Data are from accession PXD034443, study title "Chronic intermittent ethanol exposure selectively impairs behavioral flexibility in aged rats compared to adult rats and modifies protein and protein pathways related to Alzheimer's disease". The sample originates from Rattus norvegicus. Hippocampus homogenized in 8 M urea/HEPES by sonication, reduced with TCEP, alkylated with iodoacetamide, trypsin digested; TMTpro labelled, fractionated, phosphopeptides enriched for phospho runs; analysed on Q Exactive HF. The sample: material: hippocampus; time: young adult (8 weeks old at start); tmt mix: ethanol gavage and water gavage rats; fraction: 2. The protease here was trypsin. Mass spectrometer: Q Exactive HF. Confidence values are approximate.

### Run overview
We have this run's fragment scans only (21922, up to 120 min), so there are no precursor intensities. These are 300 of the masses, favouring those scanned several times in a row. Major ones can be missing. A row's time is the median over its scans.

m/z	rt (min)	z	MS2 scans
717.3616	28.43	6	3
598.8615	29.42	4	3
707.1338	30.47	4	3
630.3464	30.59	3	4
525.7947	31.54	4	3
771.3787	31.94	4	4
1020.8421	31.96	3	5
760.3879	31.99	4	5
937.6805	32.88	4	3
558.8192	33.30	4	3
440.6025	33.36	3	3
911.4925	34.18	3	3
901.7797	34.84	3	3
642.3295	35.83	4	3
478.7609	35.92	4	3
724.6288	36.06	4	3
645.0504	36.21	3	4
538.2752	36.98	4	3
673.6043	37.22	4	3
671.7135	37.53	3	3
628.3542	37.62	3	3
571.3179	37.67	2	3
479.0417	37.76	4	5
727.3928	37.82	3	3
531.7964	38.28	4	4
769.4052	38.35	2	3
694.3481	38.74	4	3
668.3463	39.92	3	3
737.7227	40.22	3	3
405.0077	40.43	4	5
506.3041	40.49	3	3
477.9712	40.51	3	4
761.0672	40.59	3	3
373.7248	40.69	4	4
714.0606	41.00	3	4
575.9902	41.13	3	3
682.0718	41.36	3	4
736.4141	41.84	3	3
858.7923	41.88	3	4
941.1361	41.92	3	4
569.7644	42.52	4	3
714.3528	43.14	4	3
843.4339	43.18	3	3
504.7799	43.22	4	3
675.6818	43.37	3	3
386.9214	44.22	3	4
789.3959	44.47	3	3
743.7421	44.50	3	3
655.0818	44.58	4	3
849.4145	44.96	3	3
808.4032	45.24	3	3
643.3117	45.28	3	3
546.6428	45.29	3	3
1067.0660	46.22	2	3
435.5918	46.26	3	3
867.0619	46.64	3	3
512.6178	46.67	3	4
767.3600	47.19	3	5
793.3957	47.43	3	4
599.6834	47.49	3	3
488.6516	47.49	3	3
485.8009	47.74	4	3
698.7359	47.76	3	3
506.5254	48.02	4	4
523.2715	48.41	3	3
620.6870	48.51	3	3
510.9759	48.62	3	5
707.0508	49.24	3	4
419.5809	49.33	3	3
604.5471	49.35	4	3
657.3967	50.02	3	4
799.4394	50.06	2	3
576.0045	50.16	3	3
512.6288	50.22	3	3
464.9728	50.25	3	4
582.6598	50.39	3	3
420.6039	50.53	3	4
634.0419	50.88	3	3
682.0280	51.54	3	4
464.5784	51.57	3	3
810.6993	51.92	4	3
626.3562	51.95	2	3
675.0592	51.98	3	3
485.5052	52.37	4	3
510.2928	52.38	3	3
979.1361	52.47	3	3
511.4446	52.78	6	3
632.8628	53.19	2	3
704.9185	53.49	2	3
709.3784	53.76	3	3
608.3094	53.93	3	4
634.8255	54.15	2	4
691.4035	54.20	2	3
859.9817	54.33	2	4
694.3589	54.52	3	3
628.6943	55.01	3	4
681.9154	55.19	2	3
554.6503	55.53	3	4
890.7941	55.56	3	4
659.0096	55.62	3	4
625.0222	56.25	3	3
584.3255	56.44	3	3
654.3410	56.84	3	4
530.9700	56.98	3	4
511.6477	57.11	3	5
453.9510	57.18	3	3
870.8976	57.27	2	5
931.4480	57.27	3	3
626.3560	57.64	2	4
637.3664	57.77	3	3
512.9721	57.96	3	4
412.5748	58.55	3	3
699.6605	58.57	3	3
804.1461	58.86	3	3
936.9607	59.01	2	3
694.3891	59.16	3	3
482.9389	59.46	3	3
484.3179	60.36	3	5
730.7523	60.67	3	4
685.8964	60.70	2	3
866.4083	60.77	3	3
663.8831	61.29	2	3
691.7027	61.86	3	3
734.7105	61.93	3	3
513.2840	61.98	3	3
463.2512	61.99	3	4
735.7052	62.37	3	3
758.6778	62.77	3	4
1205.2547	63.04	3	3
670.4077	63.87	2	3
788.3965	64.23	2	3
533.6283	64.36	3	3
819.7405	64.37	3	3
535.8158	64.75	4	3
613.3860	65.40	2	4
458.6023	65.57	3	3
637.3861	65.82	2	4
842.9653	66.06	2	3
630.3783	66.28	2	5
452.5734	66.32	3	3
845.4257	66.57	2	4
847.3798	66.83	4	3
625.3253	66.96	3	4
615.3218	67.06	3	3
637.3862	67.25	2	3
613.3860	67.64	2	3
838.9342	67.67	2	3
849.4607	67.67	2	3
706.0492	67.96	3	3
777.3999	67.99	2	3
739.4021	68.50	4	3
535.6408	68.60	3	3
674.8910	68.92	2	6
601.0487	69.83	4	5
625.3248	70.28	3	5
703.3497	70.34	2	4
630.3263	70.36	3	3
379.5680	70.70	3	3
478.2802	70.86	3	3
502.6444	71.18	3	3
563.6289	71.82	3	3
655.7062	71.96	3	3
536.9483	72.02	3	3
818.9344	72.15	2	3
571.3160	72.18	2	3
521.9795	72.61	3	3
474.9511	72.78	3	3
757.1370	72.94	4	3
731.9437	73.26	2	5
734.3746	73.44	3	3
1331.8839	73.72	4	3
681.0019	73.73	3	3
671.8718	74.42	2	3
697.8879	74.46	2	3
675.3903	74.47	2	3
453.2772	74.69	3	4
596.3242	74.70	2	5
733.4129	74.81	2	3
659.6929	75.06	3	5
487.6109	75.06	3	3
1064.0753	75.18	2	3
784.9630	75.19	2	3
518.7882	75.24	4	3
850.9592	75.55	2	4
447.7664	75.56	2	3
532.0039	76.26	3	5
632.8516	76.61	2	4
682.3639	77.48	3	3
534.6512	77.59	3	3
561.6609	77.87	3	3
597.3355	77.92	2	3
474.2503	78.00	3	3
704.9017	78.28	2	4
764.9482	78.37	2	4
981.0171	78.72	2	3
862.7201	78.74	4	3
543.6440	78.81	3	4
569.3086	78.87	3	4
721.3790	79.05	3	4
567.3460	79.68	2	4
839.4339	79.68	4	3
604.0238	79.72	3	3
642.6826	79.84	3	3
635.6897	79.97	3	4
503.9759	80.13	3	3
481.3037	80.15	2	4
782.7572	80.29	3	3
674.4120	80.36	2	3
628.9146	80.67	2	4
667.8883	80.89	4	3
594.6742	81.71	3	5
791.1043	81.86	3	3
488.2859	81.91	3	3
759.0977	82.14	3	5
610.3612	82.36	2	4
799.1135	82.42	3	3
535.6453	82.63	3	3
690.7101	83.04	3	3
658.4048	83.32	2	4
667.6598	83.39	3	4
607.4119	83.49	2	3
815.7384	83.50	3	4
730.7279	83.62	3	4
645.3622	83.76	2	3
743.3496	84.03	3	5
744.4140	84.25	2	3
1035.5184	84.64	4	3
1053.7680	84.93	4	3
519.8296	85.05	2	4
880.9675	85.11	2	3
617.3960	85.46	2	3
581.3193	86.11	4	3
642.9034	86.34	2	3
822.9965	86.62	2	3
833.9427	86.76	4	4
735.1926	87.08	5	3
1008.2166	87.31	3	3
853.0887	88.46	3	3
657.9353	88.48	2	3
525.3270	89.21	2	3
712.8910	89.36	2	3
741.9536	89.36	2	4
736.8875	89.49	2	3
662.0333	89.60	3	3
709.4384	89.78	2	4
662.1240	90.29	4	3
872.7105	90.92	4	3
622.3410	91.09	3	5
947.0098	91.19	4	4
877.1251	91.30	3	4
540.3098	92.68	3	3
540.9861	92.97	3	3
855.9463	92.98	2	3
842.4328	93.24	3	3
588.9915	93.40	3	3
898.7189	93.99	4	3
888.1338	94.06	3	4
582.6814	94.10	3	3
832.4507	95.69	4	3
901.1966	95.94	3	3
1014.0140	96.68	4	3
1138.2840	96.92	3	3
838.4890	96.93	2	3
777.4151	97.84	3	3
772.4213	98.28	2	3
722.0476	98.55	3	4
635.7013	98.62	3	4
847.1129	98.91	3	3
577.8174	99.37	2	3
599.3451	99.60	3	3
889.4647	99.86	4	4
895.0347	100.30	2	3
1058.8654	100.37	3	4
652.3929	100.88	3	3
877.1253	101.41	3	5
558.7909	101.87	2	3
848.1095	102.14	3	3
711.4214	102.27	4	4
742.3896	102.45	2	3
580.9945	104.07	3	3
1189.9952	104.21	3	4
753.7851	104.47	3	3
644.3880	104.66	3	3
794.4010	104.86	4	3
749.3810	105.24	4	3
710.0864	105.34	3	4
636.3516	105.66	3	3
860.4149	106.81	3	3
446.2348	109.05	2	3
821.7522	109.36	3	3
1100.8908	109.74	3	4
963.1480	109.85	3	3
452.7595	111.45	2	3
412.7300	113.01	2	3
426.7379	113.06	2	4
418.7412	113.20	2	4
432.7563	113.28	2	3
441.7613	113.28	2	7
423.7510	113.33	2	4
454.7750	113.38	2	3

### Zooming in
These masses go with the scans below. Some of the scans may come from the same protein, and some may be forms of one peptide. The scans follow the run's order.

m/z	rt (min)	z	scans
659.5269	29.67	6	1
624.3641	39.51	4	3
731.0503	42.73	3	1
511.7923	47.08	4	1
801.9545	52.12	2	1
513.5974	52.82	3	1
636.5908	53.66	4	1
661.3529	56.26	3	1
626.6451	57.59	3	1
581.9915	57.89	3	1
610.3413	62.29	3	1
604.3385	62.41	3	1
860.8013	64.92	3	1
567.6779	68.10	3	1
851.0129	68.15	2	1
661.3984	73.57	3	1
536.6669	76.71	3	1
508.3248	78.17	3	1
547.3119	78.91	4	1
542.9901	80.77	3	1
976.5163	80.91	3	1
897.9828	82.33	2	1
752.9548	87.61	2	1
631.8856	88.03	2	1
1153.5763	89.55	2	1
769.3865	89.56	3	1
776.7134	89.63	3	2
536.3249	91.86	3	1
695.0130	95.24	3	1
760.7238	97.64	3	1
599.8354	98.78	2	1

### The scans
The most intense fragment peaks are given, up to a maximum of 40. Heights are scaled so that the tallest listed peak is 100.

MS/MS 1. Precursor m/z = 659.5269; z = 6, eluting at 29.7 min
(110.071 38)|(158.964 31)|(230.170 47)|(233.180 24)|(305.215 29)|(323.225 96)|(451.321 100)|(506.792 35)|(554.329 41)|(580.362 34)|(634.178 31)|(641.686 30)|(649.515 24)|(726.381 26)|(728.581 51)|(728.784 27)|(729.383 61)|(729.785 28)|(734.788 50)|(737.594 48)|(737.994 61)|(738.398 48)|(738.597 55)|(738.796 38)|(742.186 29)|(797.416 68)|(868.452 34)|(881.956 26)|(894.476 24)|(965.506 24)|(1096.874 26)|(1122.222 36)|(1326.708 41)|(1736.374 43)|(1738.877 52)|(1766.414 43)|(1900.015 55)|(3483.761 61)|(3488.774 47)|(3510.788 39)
Possible sequences: none found

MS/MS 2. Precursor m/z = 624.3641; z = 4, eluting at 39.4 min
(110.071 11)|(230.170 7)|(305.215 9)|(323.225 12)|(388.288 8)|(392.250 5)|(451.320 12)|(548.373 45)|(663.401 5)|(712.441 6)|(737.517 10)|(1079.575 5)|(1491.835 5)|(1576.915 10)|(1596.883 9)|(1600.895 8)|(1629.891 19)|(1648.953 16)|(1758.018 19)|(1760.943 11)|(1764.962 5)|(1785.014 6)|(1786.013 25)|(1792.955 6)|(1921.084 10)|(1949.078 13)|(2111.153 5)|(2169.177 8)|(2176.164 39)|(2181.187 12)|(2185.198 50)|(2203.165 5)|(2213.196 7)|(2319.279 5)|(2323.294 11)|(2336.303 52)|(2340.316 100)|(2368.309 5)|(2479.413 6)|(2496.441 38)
Possible sequences: no confident match

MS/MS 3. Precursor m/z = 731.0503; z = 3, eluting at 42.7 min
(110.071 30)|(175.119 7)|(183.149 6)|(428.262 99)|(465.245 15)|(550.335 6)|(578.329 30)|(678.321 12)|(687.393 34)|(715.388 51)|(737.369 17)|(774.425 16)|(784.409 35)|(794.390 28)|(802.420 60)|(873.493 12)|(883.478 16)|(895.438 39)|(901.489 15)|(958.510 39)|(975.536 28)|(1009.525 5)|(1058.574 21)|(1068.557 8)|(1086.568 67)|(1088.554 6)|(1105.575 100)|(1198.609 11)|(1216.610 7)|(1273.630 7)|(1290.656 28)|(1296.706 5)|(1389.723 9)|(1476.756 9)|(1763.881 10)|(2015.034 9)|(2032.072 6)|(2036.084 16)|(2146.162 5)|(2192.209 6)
Possible sequences:
* [TMTpro]-C[Carbamidomethyl]LHSVGQPLTGHGDPVGR | 99%
Source protein: Phosphoenolpyruvate carboxykinase [GTP], mitochondrial (Pck2, F1LQJ7)
Fragment ions: y11 (1105.575), y4 (428.262), b7 (1086.568), b4 (802.420), b3 (715.388), y9 (895.438), b6 (958.510), b4-H2O (784.409), a3 (687.393), immonium H (110.071), b2 (578.329), y13 (1290.656), y8 (794.390), a7 (1058.574), y7 (737.369), b5-H2O (883.478), a4 (774.425), b1 (465.245), b5 (901.489), a5 (873.493), b14 (1763.881), y15 (1476.756), y14 (1389.723), b7-H2O (1068.557), y13-NH3 (1273.630), y12-NH3 (1216.610), y1 (175.119), y11-NH3 (1088.554), a2 (550.335), b9 (1296.706)

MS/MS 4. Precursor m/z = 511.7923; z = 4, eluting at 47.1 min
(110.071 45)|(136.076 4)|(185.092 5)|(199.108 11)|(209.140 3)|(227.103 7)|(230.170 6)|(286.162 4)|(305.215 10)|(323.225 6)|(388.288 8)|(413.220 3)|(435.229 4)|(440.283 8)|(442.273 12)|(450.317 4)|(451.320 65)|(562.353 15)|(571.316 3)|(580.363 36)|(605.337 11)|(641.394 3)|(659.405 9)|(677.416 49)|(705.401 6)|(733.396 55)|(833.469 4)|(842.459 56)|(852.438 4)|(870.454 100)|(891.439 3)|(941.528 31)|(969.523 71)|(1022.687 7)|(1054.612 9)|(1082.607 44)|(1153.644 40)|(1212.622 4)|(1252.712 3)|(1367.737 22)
Possible sequences:
* [TMTpro]-HYQHVLAVDPEK[TMTpro] | 99%
Source protein: Amyloid beta precursor like protein 2 (Aplp2, P15943)
Fragment ions: b4 (870.454), b5 (969.523), y1 (451.320), a4 (842.459), b3 (733.396), y3 (677.416), immonium H (110.071), b6 (1082.607), b7 (1153.644), y2 (580.363), a5 (941.528), b9 (1367.737), y2-H2O (562.353), b1 (442.273), int(PE-CO) (199.108), b2 (605.337), cleaved tag (305.215), y3-H2O (659.405), a6 (1054.612), int(PE) (227.103), a3 (705.401), immonium Y (136.076), b4-H2O (852.438), b8 (1252.712)

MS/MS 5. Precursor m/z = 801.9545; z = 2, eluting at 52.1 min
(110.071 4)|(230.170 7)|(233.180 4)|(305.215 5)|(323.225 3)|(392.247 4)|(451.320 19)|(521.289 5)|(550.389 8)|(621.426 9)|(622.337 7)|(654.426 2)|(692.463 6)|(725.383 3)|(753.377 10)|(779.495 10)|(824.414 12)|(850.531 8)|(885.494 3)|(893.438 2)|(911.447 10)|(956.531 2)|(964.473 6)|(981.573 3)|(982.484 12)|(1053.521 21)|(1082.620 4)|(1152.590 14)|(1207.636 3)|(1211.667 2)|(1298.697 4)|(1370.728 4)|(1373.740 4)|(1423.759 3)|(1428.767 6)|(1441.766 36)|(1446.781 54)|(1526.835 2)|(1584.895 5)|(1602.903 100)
Possible sequences:
* [TMTpro]-SETMASAAVK[TMTpro] | 99%
Source protein: NAD(P)H-hydrate epimerase (Naxe, B0BNM1)
Fragment ions: precursor (1602.903), b8 (1053.521), y1 (451.320), b9 (1152.590), b5 (824.414), b7 (982.484), b4 (753.377), b6 (911.447), y5 (779.495), y3 (621.426), y2 (550.389), y6 (850.531), b3 (622.337), y4 (692.463), b7-H2O (964.473), b2 (521.289), cleaved tag (305.215), b1 (392.247), y8 (1082.620), y7 (981.573), a4 (725.383), y9 (1211.667), b6-H2O (893.438)

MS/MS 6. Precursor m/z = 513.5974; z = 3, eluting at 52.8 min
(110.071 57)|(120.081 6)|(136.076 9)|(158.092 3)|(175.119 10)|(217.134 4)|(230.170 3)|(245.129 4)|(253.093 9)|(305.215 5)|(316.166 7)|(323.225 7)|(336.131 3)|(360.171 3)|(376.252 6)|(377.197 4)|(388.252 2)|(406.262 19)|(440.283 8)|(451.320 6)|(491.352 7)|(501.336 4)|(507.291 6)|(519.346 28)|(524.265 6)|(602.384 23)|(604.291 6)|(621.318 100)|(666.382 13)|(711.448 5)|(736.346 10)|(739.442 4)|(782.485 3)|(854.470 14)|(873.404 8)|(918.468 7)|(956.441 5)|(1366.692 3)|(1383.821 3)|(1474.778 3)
Possible sequences:
* [TMTpro]-TIM[Oxidation]HDPFAMR | 99%
Source protein: Phosphoenolpyruvate carboxykinase [GTP], mitochondrial (Pck2, F1LQJ7)
Fragment ions: y5 (621.318), immonium H (110.071), b2 (519.346), b3-CH4SO (602.384), b1 (406.262), b5-CH4SO (854.470), b3 (666.382), y1 (175.119), y6 (736.346), int(HD) (253.093), y7 (873.404), int(PFA) (316.166), a2 (491.352), b5 (918.468), y4 (524.265), y5-NH3 (604.291), immonium F (120.081), cleaved tag (305.215), y8-CH4SO (956.441), int(PF-CO) (217.134), y3 (377.197), int(PF) (245.129), b4-CH4SO (739.442), b2-H2O (501.336), y1-NH3 (158.092), y3-NH3 (360.171)

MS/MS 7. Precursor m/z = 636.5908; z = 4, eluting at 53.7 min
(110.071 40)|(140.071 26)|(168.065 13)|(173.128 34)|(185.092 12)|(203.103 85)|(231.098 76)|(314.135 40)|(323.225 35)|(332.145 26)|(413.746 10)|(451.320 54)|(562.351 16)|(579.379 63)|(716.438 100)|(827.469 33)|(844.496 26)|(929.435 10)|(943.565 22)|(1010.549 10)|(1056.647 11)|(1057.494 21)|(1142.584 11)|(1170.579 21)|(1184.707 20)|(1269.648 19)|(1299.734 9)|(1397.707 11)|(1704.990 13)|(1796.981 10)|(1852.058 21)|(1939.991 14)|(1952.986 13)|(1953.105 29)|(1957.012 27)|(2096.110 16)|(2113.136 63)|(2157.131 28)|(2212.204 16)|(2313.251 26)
Possible sequences:
* [TMTpro]-TETVC[Carbamidomethyl]TFTDGALVQHQK[TMTpro] | 99%
Source protein: Fatty acid-binding protein 5 (Fabp5, P55053)
Fragment ions: y3 (716.438), y2 (579.379), y1 (451.320), immonium H (110.071), y4-NH3 (827.469), y4 (844.496), y5 (943.565), y8 (1184.707), y2-NH3 (562.351), y6 (1056.647), y9 (1299.734)

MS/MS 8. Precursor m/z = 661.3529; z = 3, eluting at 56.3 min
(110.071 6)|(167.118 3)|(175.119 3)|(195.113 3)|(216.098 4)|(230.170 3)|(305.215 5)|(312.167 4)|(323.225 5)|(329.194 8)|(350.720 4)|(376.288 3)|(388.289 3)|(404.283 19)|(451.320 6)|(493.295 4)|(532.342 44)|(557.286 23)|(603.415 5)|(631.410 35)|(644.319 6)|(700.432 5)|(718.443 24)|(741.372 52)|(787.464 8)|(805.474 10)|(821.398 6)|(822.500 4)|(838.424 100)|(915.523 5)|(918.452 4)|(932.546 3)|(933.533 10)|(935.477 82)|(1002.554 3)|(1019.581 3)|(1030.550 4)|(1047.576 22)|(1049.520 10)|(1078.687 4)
Possible sequences:
* [TMTpro]-VQVSSQNPPPSPMPGR | 99%
Source protein: Protein TANC1 (Tanc1, Q6F6B3)
Fragment ions: y8 (838.424), y9 (935.477), y7 (741.372), b2 (532.342), b3 (631.410), b4 (718.443), y5 (557.286), b7 (1047.576), b1 (404.283), b6 (933.533), y10 (1049.520), b5 (805.474), y3 (329.194), b5-H2O (787.464), y6 (644.319), y8-NH3 (821.398), cleaved tag (305.215), b4-H2O (700.432), b6-H2O (915.523), a3 (603.415), y9-NH3 (918.452), b7-NH3 (1030.550), int(SQ) (216.098), y3-NH3 (312.167), int(PP) (195.113), a7 (1019.581), a1 (376.288), y1 (175.119), int(PP-CO) (167.118)

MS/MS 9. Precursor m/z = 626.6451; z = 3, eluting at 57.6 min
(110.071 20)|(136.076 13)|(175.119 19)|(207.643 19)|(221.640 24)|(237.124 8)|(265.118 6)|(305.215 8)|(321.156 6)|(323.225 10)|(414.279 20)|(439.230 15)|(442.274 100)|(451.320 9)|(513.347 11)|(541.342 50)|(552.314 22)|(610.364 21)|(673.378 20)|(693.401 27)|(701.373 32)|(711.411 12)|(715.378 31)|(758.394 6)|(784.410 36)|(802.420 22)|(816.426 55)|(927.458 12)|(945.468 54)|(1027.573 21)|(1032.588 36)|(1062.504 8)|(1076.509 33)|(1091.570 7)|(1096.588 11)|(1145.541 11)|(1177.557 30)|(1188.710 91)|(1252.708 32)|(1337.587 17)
Possible sequences:
* [TMTpro]-HVC[Carbamidomethyl]TMETYITYR | 99%
Source protein: Sorting nexin-30 (Snx30, A0A0G2JUF2)
Fragment ions: b1 (442.274), y6 (816.426), y7 (945.468), b2 (541.342), b4-H2O (784.410), y8 (1076.509), b3 (701.373), y5 (715.378), y9 (1177.557), b1++ (221.640), y4 (552.314), b4 (802.420), immonium H (110.071), a1 (414.279), a3 (673.378), y1 (175.119), y10 (1337.587), y3 (439.230), immonium Y (136.076), y7-H2O (927.458), a2 (513.347), b7-H2O (1145.541), b6 (1062.504), cleaved tag (305.215), int(TY-CO) (237.124), y2-NH3 (321.156), int(TY) (265.118)

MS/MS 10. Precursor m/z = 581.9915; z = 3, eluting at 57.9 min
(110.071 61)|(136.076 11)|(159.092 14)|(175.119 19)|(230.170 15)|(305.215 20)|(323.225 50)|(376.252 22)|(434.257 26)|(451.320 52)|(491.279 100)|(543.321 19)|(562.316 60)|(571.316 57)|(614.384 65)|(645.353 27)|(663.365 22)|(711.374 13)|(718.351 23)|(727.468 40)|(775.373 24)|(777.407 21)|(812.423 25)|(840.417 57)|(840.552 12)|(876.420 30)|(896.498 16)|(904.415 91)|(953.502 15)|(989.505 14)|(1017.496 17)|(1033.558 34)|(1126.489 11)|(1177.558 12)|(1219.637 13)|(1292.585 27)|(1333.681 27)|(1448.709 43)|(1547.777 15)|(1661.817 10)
Possible sequences:
* [TMTpro]-EHM[Oxidation]GEILYK[TMTpro] | 99%
Source protein: V-type proton ATPase catalytic subunit A (Atp6v1a, A0A1W2Q641)
Fragment ions: b5 (904.415), y2 (614.384), immonium H (110.071), b2 (571.316), b5-CH4SO (840.417), y1 (451.320), y3 (727.468), a5 (876.420), b1 (434.257), b4 (775.373), b3 (718.351), cleaved tag (305.215), a2 (543.321), b6 (1017.496), b6-CH4SO (953.502), a6 (989.505), b4-CH4SO (711.374), y4 (840.552), immonium Y (136.076)

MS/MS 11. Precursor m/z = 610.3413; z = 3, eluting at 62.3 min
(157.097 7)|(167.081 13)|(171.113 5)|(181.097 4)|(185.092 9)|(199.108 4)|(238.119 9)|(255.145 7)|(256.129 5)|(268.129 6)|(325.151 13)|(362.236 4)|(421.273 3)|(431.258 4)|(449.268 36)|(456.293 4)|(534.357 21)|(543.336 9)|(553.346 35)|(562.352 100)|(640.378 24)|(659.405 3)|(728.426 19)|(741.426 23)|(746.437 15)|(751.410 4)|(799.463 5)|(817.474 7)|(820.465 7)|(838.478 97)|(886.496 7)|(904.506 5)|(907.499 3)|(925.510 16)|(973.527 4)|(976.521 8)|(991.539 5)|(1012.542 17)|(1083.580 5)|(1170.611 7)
Possible sequences:
* [TMTpro]-GSIPSASSPTSPALPR | 99%
Source protein: SH3 and multiple ankyrin repeat domains protein 1 (Shank1, Q9WV48)
Fragment ions: b3 (562.352), y8 (838.478), b2 (449.268), y5 (553.346), y6 (640.378), y7 (741.426), a3 (534.357), b5-H2O (728.426), y10 (1012.542), y9 (925.510), b5 (746.437), int(PS-H2O) (167.081), int(PSA-H2O) (238.119), int(PS) (185.092), y2-NH3 (255.145), b6 (817.474), y8-H2O (820.465), b7-H2O (886.496), int(PS-CO) (157.097), y12 (1170.611), b7 (904.506), b6-H2O (799.463), int(PSA) (256.129), y11 (1083.580), int(PT-CO) (171.113), b8 (991.539), b8-H2O (973.527), int(PT-H2O) (181.097), int(PT) (199.108), b2-H2O (431.258), y4 (456.293), b1 (362.236), a2 (421.273), b4 (659.405), y9-H2O (907.499)

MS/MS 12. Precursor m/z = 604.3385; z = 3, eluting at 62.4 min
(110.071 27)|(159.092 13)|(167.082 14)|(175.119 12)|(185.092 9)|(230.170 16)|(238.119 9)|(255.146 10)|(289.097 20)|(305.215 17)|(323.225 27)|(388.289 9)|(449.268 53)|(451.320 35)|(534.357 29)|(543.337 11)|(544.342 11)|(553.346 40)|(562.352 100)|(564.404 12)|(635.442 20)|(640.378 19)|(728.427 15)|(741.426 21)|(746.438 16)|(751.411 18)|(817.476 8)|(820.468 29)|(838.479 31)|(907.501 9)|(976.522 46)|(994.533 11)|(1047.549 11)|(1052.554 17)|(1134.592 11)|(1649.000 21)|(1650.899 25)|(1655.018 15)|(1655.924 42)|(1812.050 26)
Against scan 11, this peptide measures about 18.01 Da lighter. The peaks in common include scan 11's b2, b3, b5, b6, y5, y6, y7 and y8. Moved by the same mass: that scan's y9 to 907.501, y10 to 994.533.
Possible sequences:
* [TMTpro]-GSIPSASS[Dehydrated]PTSPALPR | 75%
* [TMTpro]-GSIPSAS[Dehydrated]SPTSPALPR | 15%
Source protein: SH3 and multiple ankyrin repeat domains protein 1 (Shank1, Q9WV48)
Fragment ions, taking the likeliest candidate: b3 (562.352), b2 (449.268), y10-H2O (976.522), y5 (553.346), y8 (838.479), a3 (534.357), y8-H2O (820.468), y7 (741.426), y6 (640.378), cleaved tag (305.215), b5 (746.438), b5-H2O (728.427), int(S[Dehydrated]P) (167.082), y1 (175.119), y11-H2O (1047.549), b3-H2O (544.342), y10 (994.533), y12-H2O (1134.592), y2-NH3 (255.146), int(PS) (185.092), y9 (907.501), b6 (817.476)

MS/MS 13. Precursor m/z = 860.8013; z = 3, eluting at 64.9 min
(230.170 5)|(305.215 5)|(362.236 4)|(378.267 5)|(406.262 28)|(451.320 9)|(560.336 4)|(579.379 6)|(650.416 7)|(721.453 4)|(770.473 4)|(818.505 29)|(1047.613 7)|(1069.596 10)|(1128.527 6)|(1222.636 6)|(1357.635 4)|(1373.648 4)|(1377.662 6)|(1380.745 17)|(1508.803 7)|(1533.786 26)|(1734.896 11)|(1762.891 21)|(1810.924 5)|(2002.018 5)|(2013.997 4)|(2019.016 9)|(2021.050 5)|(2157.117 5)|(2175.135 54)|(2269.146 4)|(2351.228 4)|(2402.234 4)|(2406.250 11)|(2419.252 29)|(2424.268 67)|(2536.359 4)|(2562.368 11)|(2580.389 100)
Possible sequences: unassigned

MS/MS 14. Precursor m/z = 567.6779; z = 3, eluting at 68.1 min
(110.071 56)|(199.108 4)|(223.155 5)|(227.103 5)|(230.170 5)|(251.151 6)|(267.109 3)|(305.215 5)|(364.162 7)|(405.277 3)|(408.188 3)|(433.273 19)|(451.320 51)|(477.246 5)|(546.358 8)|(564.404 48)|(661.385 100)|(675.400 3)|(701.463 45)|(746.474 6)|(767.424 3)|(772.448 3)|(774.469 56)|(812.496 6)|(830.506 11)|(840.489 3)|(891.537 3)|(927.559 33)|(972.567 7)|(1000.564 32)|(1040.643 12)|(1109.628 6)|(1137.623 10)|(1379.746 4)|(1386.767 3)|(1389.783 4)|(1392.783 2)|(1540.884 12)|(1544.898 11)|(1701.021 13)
Possible sequences:
* [TMTpro]-QLDLPEHLK[TMTpro] | 99%
Source protein: Riboflavin kinase (Rfk, F7FDV5)
Fragment ions: b3 (661.385), immonium H (110.071), b4 (774.469), y1 (451.320), y2 (564.404), y3 (701.463), y5 (927.559), b6 (1000.564), b1 (433.273), precursor (1701.021), y6 (1040.643), y4 (830.506), b7 (1137.623), b2 (546.358), int(PEH) (364.162), a6 (972.567), y4-H2O (812.496), a4 (746.474), a7 (1109.628), int(HL) (251.151), int(PE) (227.103), cleaved tag (305.215), int(HL-CO) (223.155), int(LPEH) (477.246), int(PE-CO) (199.108), a1 (405.277), int(EH) (267.109)

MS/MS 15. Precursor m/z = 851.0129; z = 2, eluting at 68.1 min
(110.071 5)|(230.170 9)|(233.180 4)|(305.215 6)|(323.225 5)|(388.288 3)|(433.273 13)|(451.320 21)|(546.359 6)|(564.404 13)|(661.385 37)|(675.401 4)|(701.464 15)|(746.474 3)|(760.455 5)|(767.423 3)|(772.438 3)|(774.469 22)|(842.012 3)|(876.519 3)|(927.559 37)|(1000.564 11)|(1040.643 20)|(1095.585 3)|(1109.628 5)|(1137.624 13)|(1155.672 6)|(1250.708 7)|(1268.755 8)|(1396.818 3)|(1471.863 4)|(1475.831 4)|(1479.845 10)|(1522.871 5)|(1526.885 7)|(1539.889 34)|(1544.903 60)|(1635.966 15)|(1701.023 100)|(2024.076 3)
Same neutral mass as scan 14, at another charge and at about the same time. Recurring here: that scan's b4, b6, b7, y1, y2, y3, y5 and y6.
Possible sequences:
* [TMTpro]-QLDLPEHLK[TMTpro] | 99%
Source protein: Riboflavin kinase (Rfk, F7FDV5)
Fragment ions: precursor (1701.023), b3 (661.385), y5 (927.559), b4 (774.469), y1 (451.320), y6 (1040.643), y3 (701.464), b7 (1137.624), b1 (433.273), y2 (564.404), b6 (1000.564), y8 (1268.755), b8 (1250.708), cleaved tag (305.215), b2 (546.359), y7 (1155.672), a7 (1109.628), immonium H (110.071), a4 (746.474), precursor-H2O++ (842.012)

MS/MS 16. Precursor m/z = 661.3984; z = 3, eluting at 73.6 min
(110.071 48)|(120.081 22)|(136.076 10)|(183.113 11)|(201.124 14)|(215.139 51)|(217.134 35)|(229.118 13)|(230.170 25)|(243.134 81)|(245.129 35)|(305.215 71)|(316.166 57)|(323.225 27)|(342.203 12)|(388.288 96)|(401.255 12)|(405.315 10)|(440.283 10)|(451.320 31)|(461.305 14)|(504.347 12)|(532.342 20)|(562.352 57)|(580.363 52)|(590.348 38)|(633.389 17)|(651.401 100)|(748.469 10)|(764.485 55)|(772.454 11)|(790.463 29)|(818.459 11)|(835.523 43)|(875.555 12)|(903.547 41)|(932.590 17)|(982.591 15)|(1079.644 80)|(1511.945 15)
Possible sequences:
* IEVEK[TMTpro]PFAIAK[TMTpro]E | 99%
Source protein: Peptidyl-prolyl cis-trans isomerase B (Ppib, P24368)
Fragment ions: y3 (651.401), b2 (243.134), y7 (1079.644), cleaved tag (305.215), int(PFA) (316.166), y2-H2O (562.352), y4 (764.485), y2 (580.363), a2 (215.139), y5 (835.523), b5 (903.547), int(PF) (245.129), int(PF-CO) (217.134), int(EVEK[TMTpro]) (790.463), immonium F (120.081), y3-H2O (633.389), int(PFAIAK[TMTpro]) (932.590), y6 (982.591), y8 (1511.945), int(EV-CO) (201.124), int(EV) (229.118), int(AK[TMTpro]) (504.347), b3 (342.203), a5 (875.555), int(K[TMTpro]PFA) (748.469)

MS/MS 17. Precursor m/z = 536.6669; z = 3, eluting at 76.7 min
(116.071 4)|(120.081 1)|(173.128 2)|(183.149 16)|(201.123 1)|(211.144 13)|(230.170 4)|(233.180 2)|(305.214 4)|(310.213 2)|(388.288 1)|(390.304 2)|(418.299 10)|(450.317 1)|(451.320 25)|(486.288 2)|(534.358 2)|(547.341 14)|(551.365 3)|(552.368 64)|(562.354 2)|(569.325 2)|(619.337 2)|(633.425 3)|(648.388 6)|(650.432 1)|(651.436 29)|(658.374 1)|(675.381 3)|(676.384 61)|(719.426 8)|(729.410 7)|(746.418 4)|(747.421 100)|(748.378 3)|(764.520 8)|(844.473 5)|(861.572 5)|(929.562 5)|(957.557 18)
Possible sequences:
* [TMTpro]-LEEAPLVTK[TMTpro] | 99%
Source protein: Tether containing UBX domain for GLUT4 (Aspscr1, A6HLH6)
Fragment ions: b4 (747.421), y2 (552.368), b3 (676.384), y3 (651.436), y1 (451.320), b6 (957.557), int(PL-CO) (183.149), b2 (547.341), int(PL) (211.144), b1 (418.299), a4 (719.426), y4 (764.520), b4-H2O (729.410), a3 (648.388), y5 (861.572), b5 (844.473), a6 (929.562), cleaved tag (305.214), y3-H2O (633.425), int(PLV) (310.213), a1 (390.304), int(VT-CO) (173.128), y2-H2O (534.358), int(VT) (201.123), b3-H2O (658.374)

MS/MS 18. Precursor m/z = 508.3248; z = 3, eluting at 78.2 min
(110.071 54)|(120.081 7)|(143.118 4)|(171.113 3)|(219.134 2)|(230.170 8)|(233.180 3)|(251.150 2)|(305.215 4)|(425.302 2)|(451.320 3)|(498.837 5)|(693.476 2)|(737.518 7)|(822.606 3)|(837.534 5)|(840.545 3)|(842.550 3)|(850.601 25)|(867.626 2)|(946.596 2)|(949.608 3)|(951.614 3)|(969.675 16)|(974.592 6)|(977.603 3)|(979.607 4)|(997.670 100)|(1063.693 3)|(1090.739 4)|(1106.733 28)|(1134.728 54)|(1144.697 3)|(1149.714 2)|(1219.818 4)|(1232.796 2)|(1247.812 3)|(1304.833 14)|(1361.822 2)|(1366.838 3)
Possible sequences:
* [TMTpro]-K[TMTpro]LFHLGLS | 99%
Source protein: Sulfide:quinone oxidoreductase, mitochondrial (Sqor, A0A9K3Y7D1)
Fragment ions: b3 (997.670), immonium H (110.071), b4 (1134.728), a4 (1106.733), b2 (850.601), a3 (969.675), b6 (1304.833), immonium F (120.081), b1 (737.518), int(LG-CO) (143.118), cleaved tag (305.215), a5 (1219.818), b5 (1247.812), int(LG) (171.113), a2 (822.606), y2 (219.134), int(HL) (251.150)

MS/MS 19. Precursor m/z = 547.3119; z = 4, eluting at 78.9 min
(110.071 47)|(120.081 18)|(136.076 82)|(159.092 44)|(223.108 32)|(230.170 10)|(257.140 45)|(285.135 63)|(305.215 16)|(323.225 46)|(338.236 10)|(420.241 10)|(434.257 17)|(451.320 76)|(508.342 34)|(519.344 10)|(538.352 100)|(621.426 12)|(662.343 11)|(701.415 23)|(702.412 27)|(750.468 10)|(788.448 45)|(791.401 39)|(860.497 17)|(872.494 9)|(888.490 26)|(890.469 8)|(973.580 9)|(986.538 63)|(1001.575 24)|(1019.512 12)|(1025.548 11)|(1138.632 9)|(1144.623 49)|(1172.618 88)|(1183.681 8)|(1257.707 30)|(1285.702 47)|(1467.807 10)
Possible sequences:
* [TMTpro]-HFPSVNWLISYSK[TMTpro] | 99%
Source protein: V-type proton ATPase catalytic subunit A (Atp6v1a, A0A1W2Q641)
Fragment ions: y2 (538.352), b7 (1172.618), immonium Y (136.076), y1 (451.320), b6 (986.538), a7 (1144.623), immonium H (110.071), b8 (1285.702), y4 (788.448), immonium W (159.092), a8 (1257.707), y3 (701.415), immonium F (120.081), cleaved tag (305.215), b10-H2O (1467.807), b5 (872.494)

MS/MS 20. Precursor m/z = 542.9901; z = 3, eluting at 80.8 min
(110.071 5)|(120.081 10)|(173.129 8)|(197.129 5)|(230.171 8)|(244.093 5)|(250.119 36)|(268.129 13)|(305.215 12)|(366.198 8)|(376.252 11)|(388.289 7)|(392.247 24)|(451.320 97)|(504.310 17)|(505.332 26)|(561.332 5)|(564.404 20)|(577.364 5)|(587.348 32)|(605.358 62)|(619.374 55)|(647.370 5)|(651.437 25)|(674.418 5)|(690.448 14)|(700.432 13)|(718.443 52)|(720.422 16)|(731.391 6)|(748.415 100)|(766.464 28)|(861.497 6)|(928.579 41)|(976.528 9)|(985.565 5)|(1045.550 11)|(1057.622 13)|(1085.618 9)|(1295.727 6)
Possible sequences:
* [TMTpro]-SLNELDSLK[TMTpro] | 99%
Source protein: Oxysterol-binding protein (Osbp2, D3ZHG4)
Fragment ions: b4 (748.415), y1 (451.320), b3 (619.374), y4 (766.464), b2 (505.332), y3 (651.437), b1 (392.247), y2 (564.404), a4 (720.422), cleaved tag (305.215), b7-H2O (1045.550), b6 (976.528), b4-NH3 (731.391), b5 (861.497), int(NE) (244.093)

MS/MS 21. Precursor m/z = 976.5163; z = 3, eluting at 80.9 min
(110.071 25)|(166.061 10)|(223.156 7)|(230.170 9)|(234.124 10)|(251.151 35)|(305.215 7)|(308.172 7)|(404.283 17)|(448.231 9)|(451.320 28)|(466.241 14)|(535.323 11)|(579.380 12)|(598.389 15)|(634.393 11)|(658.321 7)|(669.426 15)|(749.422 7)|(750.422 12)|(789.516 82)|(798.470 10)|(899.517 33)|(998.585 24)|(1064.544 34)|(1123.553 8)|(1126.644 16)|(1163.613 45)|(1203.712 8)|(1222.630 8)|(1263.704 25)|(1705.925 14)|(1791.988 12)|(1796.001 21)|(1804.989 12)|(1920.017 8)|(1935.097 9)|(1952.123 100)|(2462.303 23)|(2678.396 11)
Possible sequences:
* LHGGTPANFLDVGGGATVHQVTEAFK[TMTpro] | 99%
Source protein: Succinate--CoA ligase [ADP-forming] subunit beta, mitochondrial (Sucla2, A0A8I6A1U8)
Fragment ions: b2 (251.151), y5 (899.517), y1 (451.320), immonium H (110.071), y8 (1263.704), y6 (998.585), y21 (2462.303), y7 (1126.644), y3 (669.426), y2 (598.389), y14 (1705.925), b5 (466.241), y15 (1804.989), y4 (798.470), b12 (1222.630), y16 (1920.017), b11 (1123.553), a2 (223.156), cleaved tag (305.215), int(PANFLD) (658.321), b3 (308.172)

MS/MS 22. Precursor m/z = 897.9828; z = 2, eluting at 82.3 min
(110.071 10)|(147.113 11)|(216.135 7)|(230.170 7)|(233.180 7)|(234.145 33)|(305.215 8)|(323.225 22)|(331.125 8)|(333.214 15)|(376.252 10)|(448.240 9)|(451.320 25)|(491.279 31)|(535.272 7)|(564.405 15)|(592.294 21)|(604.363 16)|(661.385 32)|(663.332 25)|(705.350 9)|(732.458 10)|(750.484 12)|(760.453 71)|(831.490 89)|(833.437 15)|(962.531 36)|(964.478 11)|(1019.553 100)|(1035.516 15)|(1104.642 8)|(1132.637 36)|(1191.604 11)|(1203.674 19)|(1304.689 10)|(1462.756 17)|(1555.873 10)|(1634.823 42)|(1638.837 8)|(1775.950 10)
Possible sequences: none found

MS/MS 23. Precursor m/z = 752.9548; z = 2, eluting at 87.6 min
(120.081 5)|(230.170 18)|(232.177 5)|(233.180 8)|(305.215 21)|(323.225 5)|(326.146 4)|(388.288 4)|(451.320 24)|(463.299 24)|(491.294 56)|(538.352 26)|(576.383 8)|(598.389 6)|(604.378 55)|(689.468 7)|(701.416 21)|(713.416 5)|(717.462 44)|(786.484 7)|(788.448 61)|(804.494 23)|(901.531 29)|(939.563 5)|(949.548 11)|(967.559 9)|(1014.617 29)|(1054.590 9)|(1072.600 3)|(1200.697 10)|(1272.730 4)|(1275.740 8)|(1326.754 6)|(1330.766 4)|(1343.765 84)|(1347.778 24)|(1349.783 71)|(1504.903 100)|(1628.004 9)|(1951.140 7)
Relative to scan 19, this peptide measures about 681.32 Da lighter. Shared peaks include that scan's y1, y2, y3 and y4. Moved by the same mass: scan 19's b7 to 491.294 (b1 here), b8 to 604.378 (b2 here).
Possible sequences:
* [TMTpro]-WLISYSK[TMTpro] | 99%
Source protein: V-type proton ATPase catalytic subunit A (Atp6v1a, A0A1W2Q641)
Fragment ions: precursor (1504.903), y4 (788.448), b1 (491.294), b2 (604.378), b3 (717.462), y6 (1014.617), y5 (901.531), y2 (538.352), a1 (463.299), y1 (451.320), b4 (804.494), y3 (701.416), cleaved tag (305.215), b5-H2O (949.548), b5 (967.559), b6 (1054.590), a2 (576.383), b4-H2O (786.484), a3 (689.468), a5 (939.563)

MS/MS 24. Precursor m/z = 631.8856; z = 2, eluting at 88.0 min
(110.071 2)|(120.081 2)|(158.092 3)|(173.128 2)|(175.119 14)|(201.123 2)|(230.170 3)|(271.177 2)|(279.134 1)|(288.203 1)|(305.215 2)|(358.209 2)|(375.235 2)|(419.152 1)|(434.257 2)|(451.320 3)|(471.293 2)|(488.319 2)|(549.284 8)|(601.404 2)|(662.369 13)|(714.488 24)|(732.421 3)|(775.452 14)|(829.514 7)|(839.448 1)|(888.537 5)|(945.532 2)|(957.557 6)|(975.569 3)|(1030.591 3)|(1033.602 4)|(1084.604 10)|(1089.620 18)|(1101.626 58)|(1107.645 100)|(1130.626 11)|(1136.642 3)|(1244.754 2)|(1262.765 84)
Possible sequences:
* [TMTpro]-EDLILSLR | 99%
Source protein: MMS19 nucleotide excision repair protein (Mms19, M0R6T4)
Fragment ions: precursor (1262.765), y6 (714.488), b4 (775.452), y1 (175.119), b3 (662.369), b2 (549.284), y7 (829.514), b6-H2O (957.557), b5 (888.537), b6 (975.569), y1-NH3 (158.092), b1 (434.257), y2-NH3 (271.177), y3 (375.235), cleaved tag (305.215), y3-NH3 (358.209), y4 (488.319), y5 (601.404), y4-NH3 (471.293), y2 (288.203)

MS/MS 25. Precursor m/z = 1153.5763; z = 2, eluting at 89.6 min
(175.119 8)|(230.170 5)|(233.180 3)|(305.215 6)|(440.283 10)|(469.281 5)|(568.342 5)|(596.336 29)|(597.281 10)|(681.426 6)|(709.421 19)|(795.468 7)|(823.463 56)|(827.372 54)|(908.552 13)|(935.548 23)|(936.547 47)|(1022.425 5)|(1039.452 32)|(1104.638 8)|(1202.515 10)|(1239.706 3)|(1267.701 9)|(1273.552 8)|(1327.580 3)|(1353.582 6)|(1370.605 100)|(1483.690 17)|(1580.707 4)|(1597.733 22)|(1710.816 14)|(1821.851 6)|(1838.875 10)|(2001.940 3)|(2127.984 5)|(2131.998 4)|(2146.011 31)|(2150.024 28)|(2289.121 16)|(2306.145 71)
Possible sequences:
* [TMTpro]-YQLNLPAYPDTEC[Carbamidomethyl]VYR | 99%
Source protein: NAD(P)H-hydrate epimerase (Naxe, B0BNM1)
Fragment ions: y11 (1370.605), precursor (2306.145), b4 (823.463), y6 (827.372), b5 (936.547), y8 (1039.452), b2 (596.336), y13 (1597.733), b3 (709.421), y12 (1483.690), y14 (1710.816), a5 (908.552), a1 (440.283), y9 (1202.515), y15 (1838.875), y4 (597.281), b8 (1267.701), b7 (1104.638), y1 (175.119), y10 (1273.552), a4 (795.468), cleaved tag (305.215), y11-NH3 (1353.582), y15-NH3 (1821.851), a3 (681.426), a2 (568.342), y8-NH3 (1022.425), y13-NH3 (1580.707), a8 (1239.706)

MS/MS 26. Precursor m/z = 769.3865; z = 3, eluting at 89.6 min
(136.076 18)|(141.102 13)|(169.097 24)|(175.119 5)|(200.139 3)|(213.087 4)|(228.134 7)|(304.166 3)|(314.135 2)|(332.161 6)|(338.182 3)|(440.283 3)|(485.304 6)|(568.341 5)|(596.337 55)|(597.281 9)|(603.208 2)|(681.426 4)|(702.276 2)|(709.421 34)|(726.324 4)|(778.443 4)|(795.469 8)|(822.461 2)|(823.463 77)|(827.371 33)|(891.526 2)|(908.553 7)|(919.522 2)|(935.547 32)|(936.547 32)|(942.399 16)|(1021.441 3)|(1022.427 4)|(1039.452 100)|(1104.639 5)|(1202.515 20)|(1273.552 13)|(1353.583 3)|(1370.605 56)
The same neutral mass as scan 25, in a different charge state and at about the same time. Shared peaks include scan 25's b7, y1, y4, y6, y8, y9, y10 and y11.
Possible sequences:
* [TMTpro]-YQLNLPAYPDTEC[Carbamidomethyl]VYR | 99%
Source protein: NAD(P)H-hydrate epimerase (Naxe, B0BNM1)
Fragment ions: y8 (1039.452), b4 (823.463), y11 (1370.605), b2 (596.337), b3 (709.421), y6 (827.371), b5 (936.547), int(PA) (169.097), y9 (1202.515), immonium Y (136.076), y7 (942.399), y10 (1273.552), int(PA-CO) (141.102), y4 (597.281), a4 (795.469), a5 (908.553), int(LN) (228.134), int(PAY) (332.161), b7 (1104.639), a2 (568.341), y1 (175.119), a3 (681.426), y5 (726.324), y8-NH3 (1022.427), int(PD) (213.087), y8-H2O (1021.441), a1 (440.283), y2 (338.182), y11-NH3 (1353.583), int(LN-CO) (200.139), int(PDTEC[Carbamidomethyl]) (603.208), b5-NH3 (919.522), int(PDTEC[Carbamidomethyl]V) (702.276), int(PDT) (314.135)

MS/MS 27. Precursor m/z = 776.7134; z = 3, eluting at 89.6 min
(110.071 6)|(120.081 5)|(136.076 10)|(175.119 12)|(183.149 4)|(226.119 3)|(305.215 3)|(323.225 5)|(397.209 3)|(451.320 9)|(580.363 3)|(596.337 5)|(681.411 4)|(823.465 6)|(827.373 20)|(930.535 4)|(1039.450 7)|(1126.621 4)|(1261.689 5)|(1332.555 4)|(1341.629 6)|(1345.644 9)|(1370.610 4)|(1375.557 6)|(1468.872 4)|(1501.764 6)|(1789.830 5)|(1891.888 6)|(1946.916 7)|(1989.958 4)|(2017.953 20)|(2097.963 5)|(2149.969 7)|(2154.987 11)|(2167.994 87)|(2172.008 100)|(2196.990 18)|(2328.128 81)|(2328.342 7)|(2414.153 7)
Possible sequences: unassigned

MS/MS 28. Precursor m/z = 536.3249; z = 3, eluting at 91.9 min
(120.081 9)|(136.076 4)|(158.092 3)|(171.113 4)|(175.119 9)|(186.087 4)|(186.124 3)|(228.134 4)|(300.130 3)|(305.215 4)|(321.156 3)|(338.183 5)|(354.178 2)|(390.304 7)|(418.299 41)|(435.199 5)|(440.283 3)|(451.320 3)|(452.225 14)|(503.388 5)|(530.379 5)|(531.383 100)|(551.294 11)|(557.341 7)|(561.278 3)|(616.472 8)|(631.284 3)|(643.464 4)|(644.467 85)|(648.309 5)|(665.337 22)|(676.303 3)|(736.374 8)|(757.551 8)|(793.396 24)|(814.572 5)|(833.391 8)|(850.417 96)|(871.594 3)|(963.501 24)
Possible sequences:
* [TMTpro]-LLILGGANVNYR | 99%
Source protein: Protein TANC1 (Tanc1, Q6F6B3)
Fragment ions: b2 (531.383), y8 (850.417), b3 (644.467), b1 (418.299), y7 (793.396), y9 (963.501), y5 (665.337), y3 (452.225), y4 (551.294), y1 (175.119), y6 (736.374), b4 (757.551), y8-NH3 (833.391), a3 (616.472), a1 (390.304), a2 (503.388), b5 (814.572), y3-NH3 (435.199), y2 (338.183), y5-NH3 (648.309), cleaved tag (305.215), int(AN) (186.087), int(LG) (171.113), immonium Y (136.076), int(LGG) (228.134), b6 (871.594), y2-NH3 (321.156), y1-NH3 (158.092), int(GGAN) (300.130)

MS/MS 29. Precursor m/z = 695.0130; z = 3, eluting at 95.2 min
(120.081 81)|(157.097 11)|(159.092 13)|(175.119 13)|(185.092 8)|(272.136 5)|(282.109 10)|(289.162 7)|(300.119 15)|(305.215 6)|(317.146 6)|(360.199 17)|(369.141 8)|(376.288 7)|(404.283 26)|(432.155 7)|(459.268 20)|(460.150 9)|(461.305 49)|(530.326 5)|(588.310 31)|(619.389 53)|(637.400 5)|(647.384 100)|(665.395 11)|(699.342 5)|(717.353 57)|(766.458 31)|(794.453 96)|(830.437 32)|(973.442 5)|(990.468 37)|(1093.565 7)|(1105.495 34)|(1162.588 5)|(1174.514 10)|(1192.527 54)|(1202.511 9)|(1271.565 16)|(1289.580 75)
Possible sequences:
* [TMTpro]-VGWFPSDC[Carbamidomethyl]LEEVANR | 99%
Source protein: SH3 and multiple ankyrin repeat domains protein 1 (Shank1, Q9WV48)
Fragment ions: b3 (647.384), b4 (794.453), immonium F (120.081), y11 (1289.580), y6 (717.353), y10 (1192.527), a3 (619.389), b2 (461.305), y8 (990.468), y9 (1105.495), y7 (830.437), y5 (588.310), a4 (766.458), b1 (404.283), y4 (459.268), y3 (360.199), y11-H2O (1271.565), int(PSD) (300.119), y1 (175.119), immonium W (159.092), int(PS-CO) (157.097), int(PSD-H2O) (282.109), y10-H2O (1174.514), int(PSDC[Carbamidomethyl]) (460.150), int(PS) (185.092), y2 (289.162), b7 (1093.565), a1 (376.288), cleaved tag (305.215), y2-NH3 (272.136), y6-H2O (699.342), y8-NH3 (973.442)

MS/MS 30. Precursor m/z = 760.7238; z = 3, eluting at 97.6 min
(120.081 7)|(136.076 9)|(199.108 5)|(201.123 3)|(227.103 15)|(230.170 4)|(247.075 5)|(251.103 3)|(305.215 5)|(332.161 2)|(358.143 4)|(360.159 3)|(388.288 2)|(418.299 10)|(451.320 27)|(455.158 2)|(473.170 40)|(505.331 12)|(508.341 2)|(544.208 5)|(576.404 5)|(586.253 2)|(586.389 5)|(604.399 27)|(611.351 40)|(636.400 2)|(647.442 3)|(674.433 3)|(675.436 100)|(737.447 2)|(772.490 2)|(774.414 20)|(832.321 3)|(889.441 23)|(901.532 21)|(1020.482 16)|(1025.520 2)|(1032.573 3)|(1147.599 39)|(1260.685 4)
Possible sequences:
* [TMTpro]-LSVAPEMDIMDYC[Carbamidomethyl]K[TMTpro] | 99%
Source protein: ubiquitinyl hydrolase 1 (Otulin, B0BMY6)
Fragment ions: b4 (675.436), y2 (611.351), int(PEMD) (473.170), b8 (1147.599), b3 (604.399), y1 (451.320), y4 (889.441), b6 (901.532), y3 (774.414), y5 (1020.482), int(PE) (227.103), b2 (505.331), b1 (418.299), immonium Y (136.076), b3-H2O (586.389), int(MD) (247.075), int(PE-CO) (199.108), cleaved tag (305.215), a3 (576.404), int(PEM) (358.143), b9 (1260.685), a4 (647.442), b7 (1032.573), int(MDI) (360.159), b5 (772.490), int(PEMDI) (586.253)

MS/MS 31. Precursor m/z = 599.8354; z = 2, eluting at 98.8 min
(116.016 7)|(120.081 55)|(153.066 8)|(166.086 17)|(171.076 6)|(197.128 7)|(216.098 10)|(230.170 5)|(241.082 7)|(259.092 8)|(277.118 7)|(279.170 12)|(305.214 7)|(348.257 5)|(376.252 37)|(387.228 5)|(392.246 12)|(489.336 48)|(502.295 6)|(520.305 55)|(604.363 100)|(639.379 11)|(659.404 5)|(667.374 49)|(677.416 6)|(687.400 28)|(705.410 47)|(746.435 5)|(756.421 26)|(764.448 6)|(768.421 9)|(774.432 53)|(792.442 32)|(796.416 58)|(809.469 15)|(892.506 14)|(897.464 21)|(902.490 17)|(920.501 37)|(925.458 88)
Possible sequences:
* [TMTpro]-AIDTSQLF | 99%
Source protein: Phosphoenolpyruvate carboxykinase [GTP], mitochondrial (Pck2, F1LQJ7)
Fragment ions: b3 (604.363), immonium F (120.081), b5-H2O (774.432), b2 (489.336), b4 (705.410), b1 (376.252), b6 (920.501), b5 (792.442), b4-H2O (687.400), y1 (166.086), b6-H2O (902.490), a6 (892.506), y2 (279.170), int(SQ) (216.098), cleaved tag (305.214), a5 (764.448), a4 (677.416), a1 (348.257)

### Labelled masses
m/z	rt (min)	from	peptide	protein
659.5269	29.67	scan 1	unlabelled	-
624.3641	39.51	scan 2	unlabelled	-
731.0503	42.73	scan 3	[TMTpro]-C[Carbamidomethyl]LHSVGQPLTGHGDPVGR	Pck2
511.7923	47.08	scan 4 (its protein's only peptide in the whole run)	[TMTpro]-HYQHVLAVDPEK[TMTpro]	Aplp2 (rests on one peptide)
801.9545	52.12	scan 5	[TMTpro]-SETMASAAVK[TMTpro]	Naxe
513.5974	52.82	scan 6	[TMTpro]-TIM[Oxidation]HDPFAMR	Pck2
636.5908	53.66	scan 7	[TMTpro]-TETVC[Carbamidomethyl]TFTDGALVQHQK[TMTpro]	Fabp5
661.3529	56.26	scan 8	[TMTpro]-VQVSSQNPPPSPMPGR	Tanc1
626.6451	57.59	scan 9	[TMTpro]-HVC[Carbamidomethyl]TMETYITYR	Snx30
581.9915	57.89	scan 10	[TMTpro]-EHM[Oxidation]GEILYK[TMTpro]	Atp6v1a
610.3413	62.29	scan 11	[TMTpro]-GSIPSASSPTSPALPR	Shank1
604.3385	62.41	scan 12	[TMTpro]-GSIPSASS[Dehydrated]PTSPALPR (site uncertain)	Shank1
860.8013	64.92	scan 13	unlabelled	-
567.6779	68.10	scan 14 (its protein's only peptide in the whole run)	[TMTpro]-QLDLPEHLK[TMTpro]	Rfk (rests on one peptide)
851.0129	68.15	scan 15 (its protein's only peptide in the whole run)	[TMTpro]-QLDLPEHLK[TMTpro]	Rfk (rests on one peptide)
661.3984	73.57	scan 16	IEVEK[TMTpro]PFAIAK[TMTpro]E	Ppib
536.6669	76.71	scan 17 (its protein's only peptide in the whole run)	[TMTpro]-LEEAPLVTK[TMTpro]	Aspscr1 (rests on one peptide)
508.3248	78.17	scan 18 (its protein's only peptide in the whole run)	[TMTpro]-K[TMTpro]LFHLGLS	Sqor (rests on one peptide)
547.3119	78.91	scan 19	[TMTpro]-HFPSVNWLISYSK[TMTpro]	Atp6v1a
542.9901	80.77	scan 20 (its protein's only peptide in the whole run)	[TMTpro]-SLNELDSLK[TMTpro]	Osbp2 (rests on one peptide)
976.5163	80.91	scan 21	LHGGTPANFLDVGGGATVHQVTEAFK[TMTpro]	Sucla2
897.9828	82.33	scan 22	unlabelled	-
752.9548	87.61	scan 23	[TMTpro]-WLISYSK[TMTpro]	Atp6v1a
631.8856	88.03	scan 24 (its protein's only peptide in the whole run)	[TMTpro]-EDLILSLR	Mms19 (rests on one peptide)
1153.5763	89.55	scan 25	[TMTpro]-YQLNLPAYPDTEC[Carbamidomethyl]VYR	Naxe
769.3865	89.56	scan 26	[TMTpro]-YQLNLPAYPDTEC[Carbamidomethyl]VYR	Naxe
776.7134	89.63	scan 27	unlabelled	-
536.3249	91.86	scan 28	[TMTpro]-LLILGGANVNYR	Tanc1
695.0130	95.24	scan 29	[TMTpro]-VGWFPSDC[Carbamidomethyl]LEEVANR	Shank1
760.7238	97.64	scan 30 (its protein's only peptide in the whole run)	[TMTpro]-LSVAPEMDIMDYC[Carbamidomethyl]K[TMTpro]	Otulin (rests on one peptide)
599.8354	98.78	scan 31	[TMTpro]-AIDTSQLF	Pck2

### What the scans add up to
- Scans 3, 6 and 31: 3 peptides of Phosphoenolpyruvate carboxykinase [GTP], mitochondrial (Pck2, F1LQJ7). These scans cover residues 237-254, 519-528 and 616-623 of its 667 residues.
- Scans 5, 25 and 26: 2 peptides of NAD(P)H-hydrate epimerase (Naxe, B0BNM1). These scans cover residues 43-52 and 265-280 of its 282 residues.
- Scans 8 and 28: 2 peptides of Protein TANC1 (Tanc1, Q6F6B3). These scans cover residues 908-919 and 1544-1559 of its 1849 residues.
- Scans 10, 19 and 23: 3 peptides of V-type proton ATPase catalytic subunit A (Atp6v1a, A0A1W2Q641). These scans cover residues 490-502 and 618-626 of its 663 residues.
- Scans 11, 12 and 29: 2 peptides of SH3 and multiple ankyrin repeat domains protein 1 (Shank1, Q9WV48). These scans cover residues 600-614 and 1131-1146 of its 2167 residues.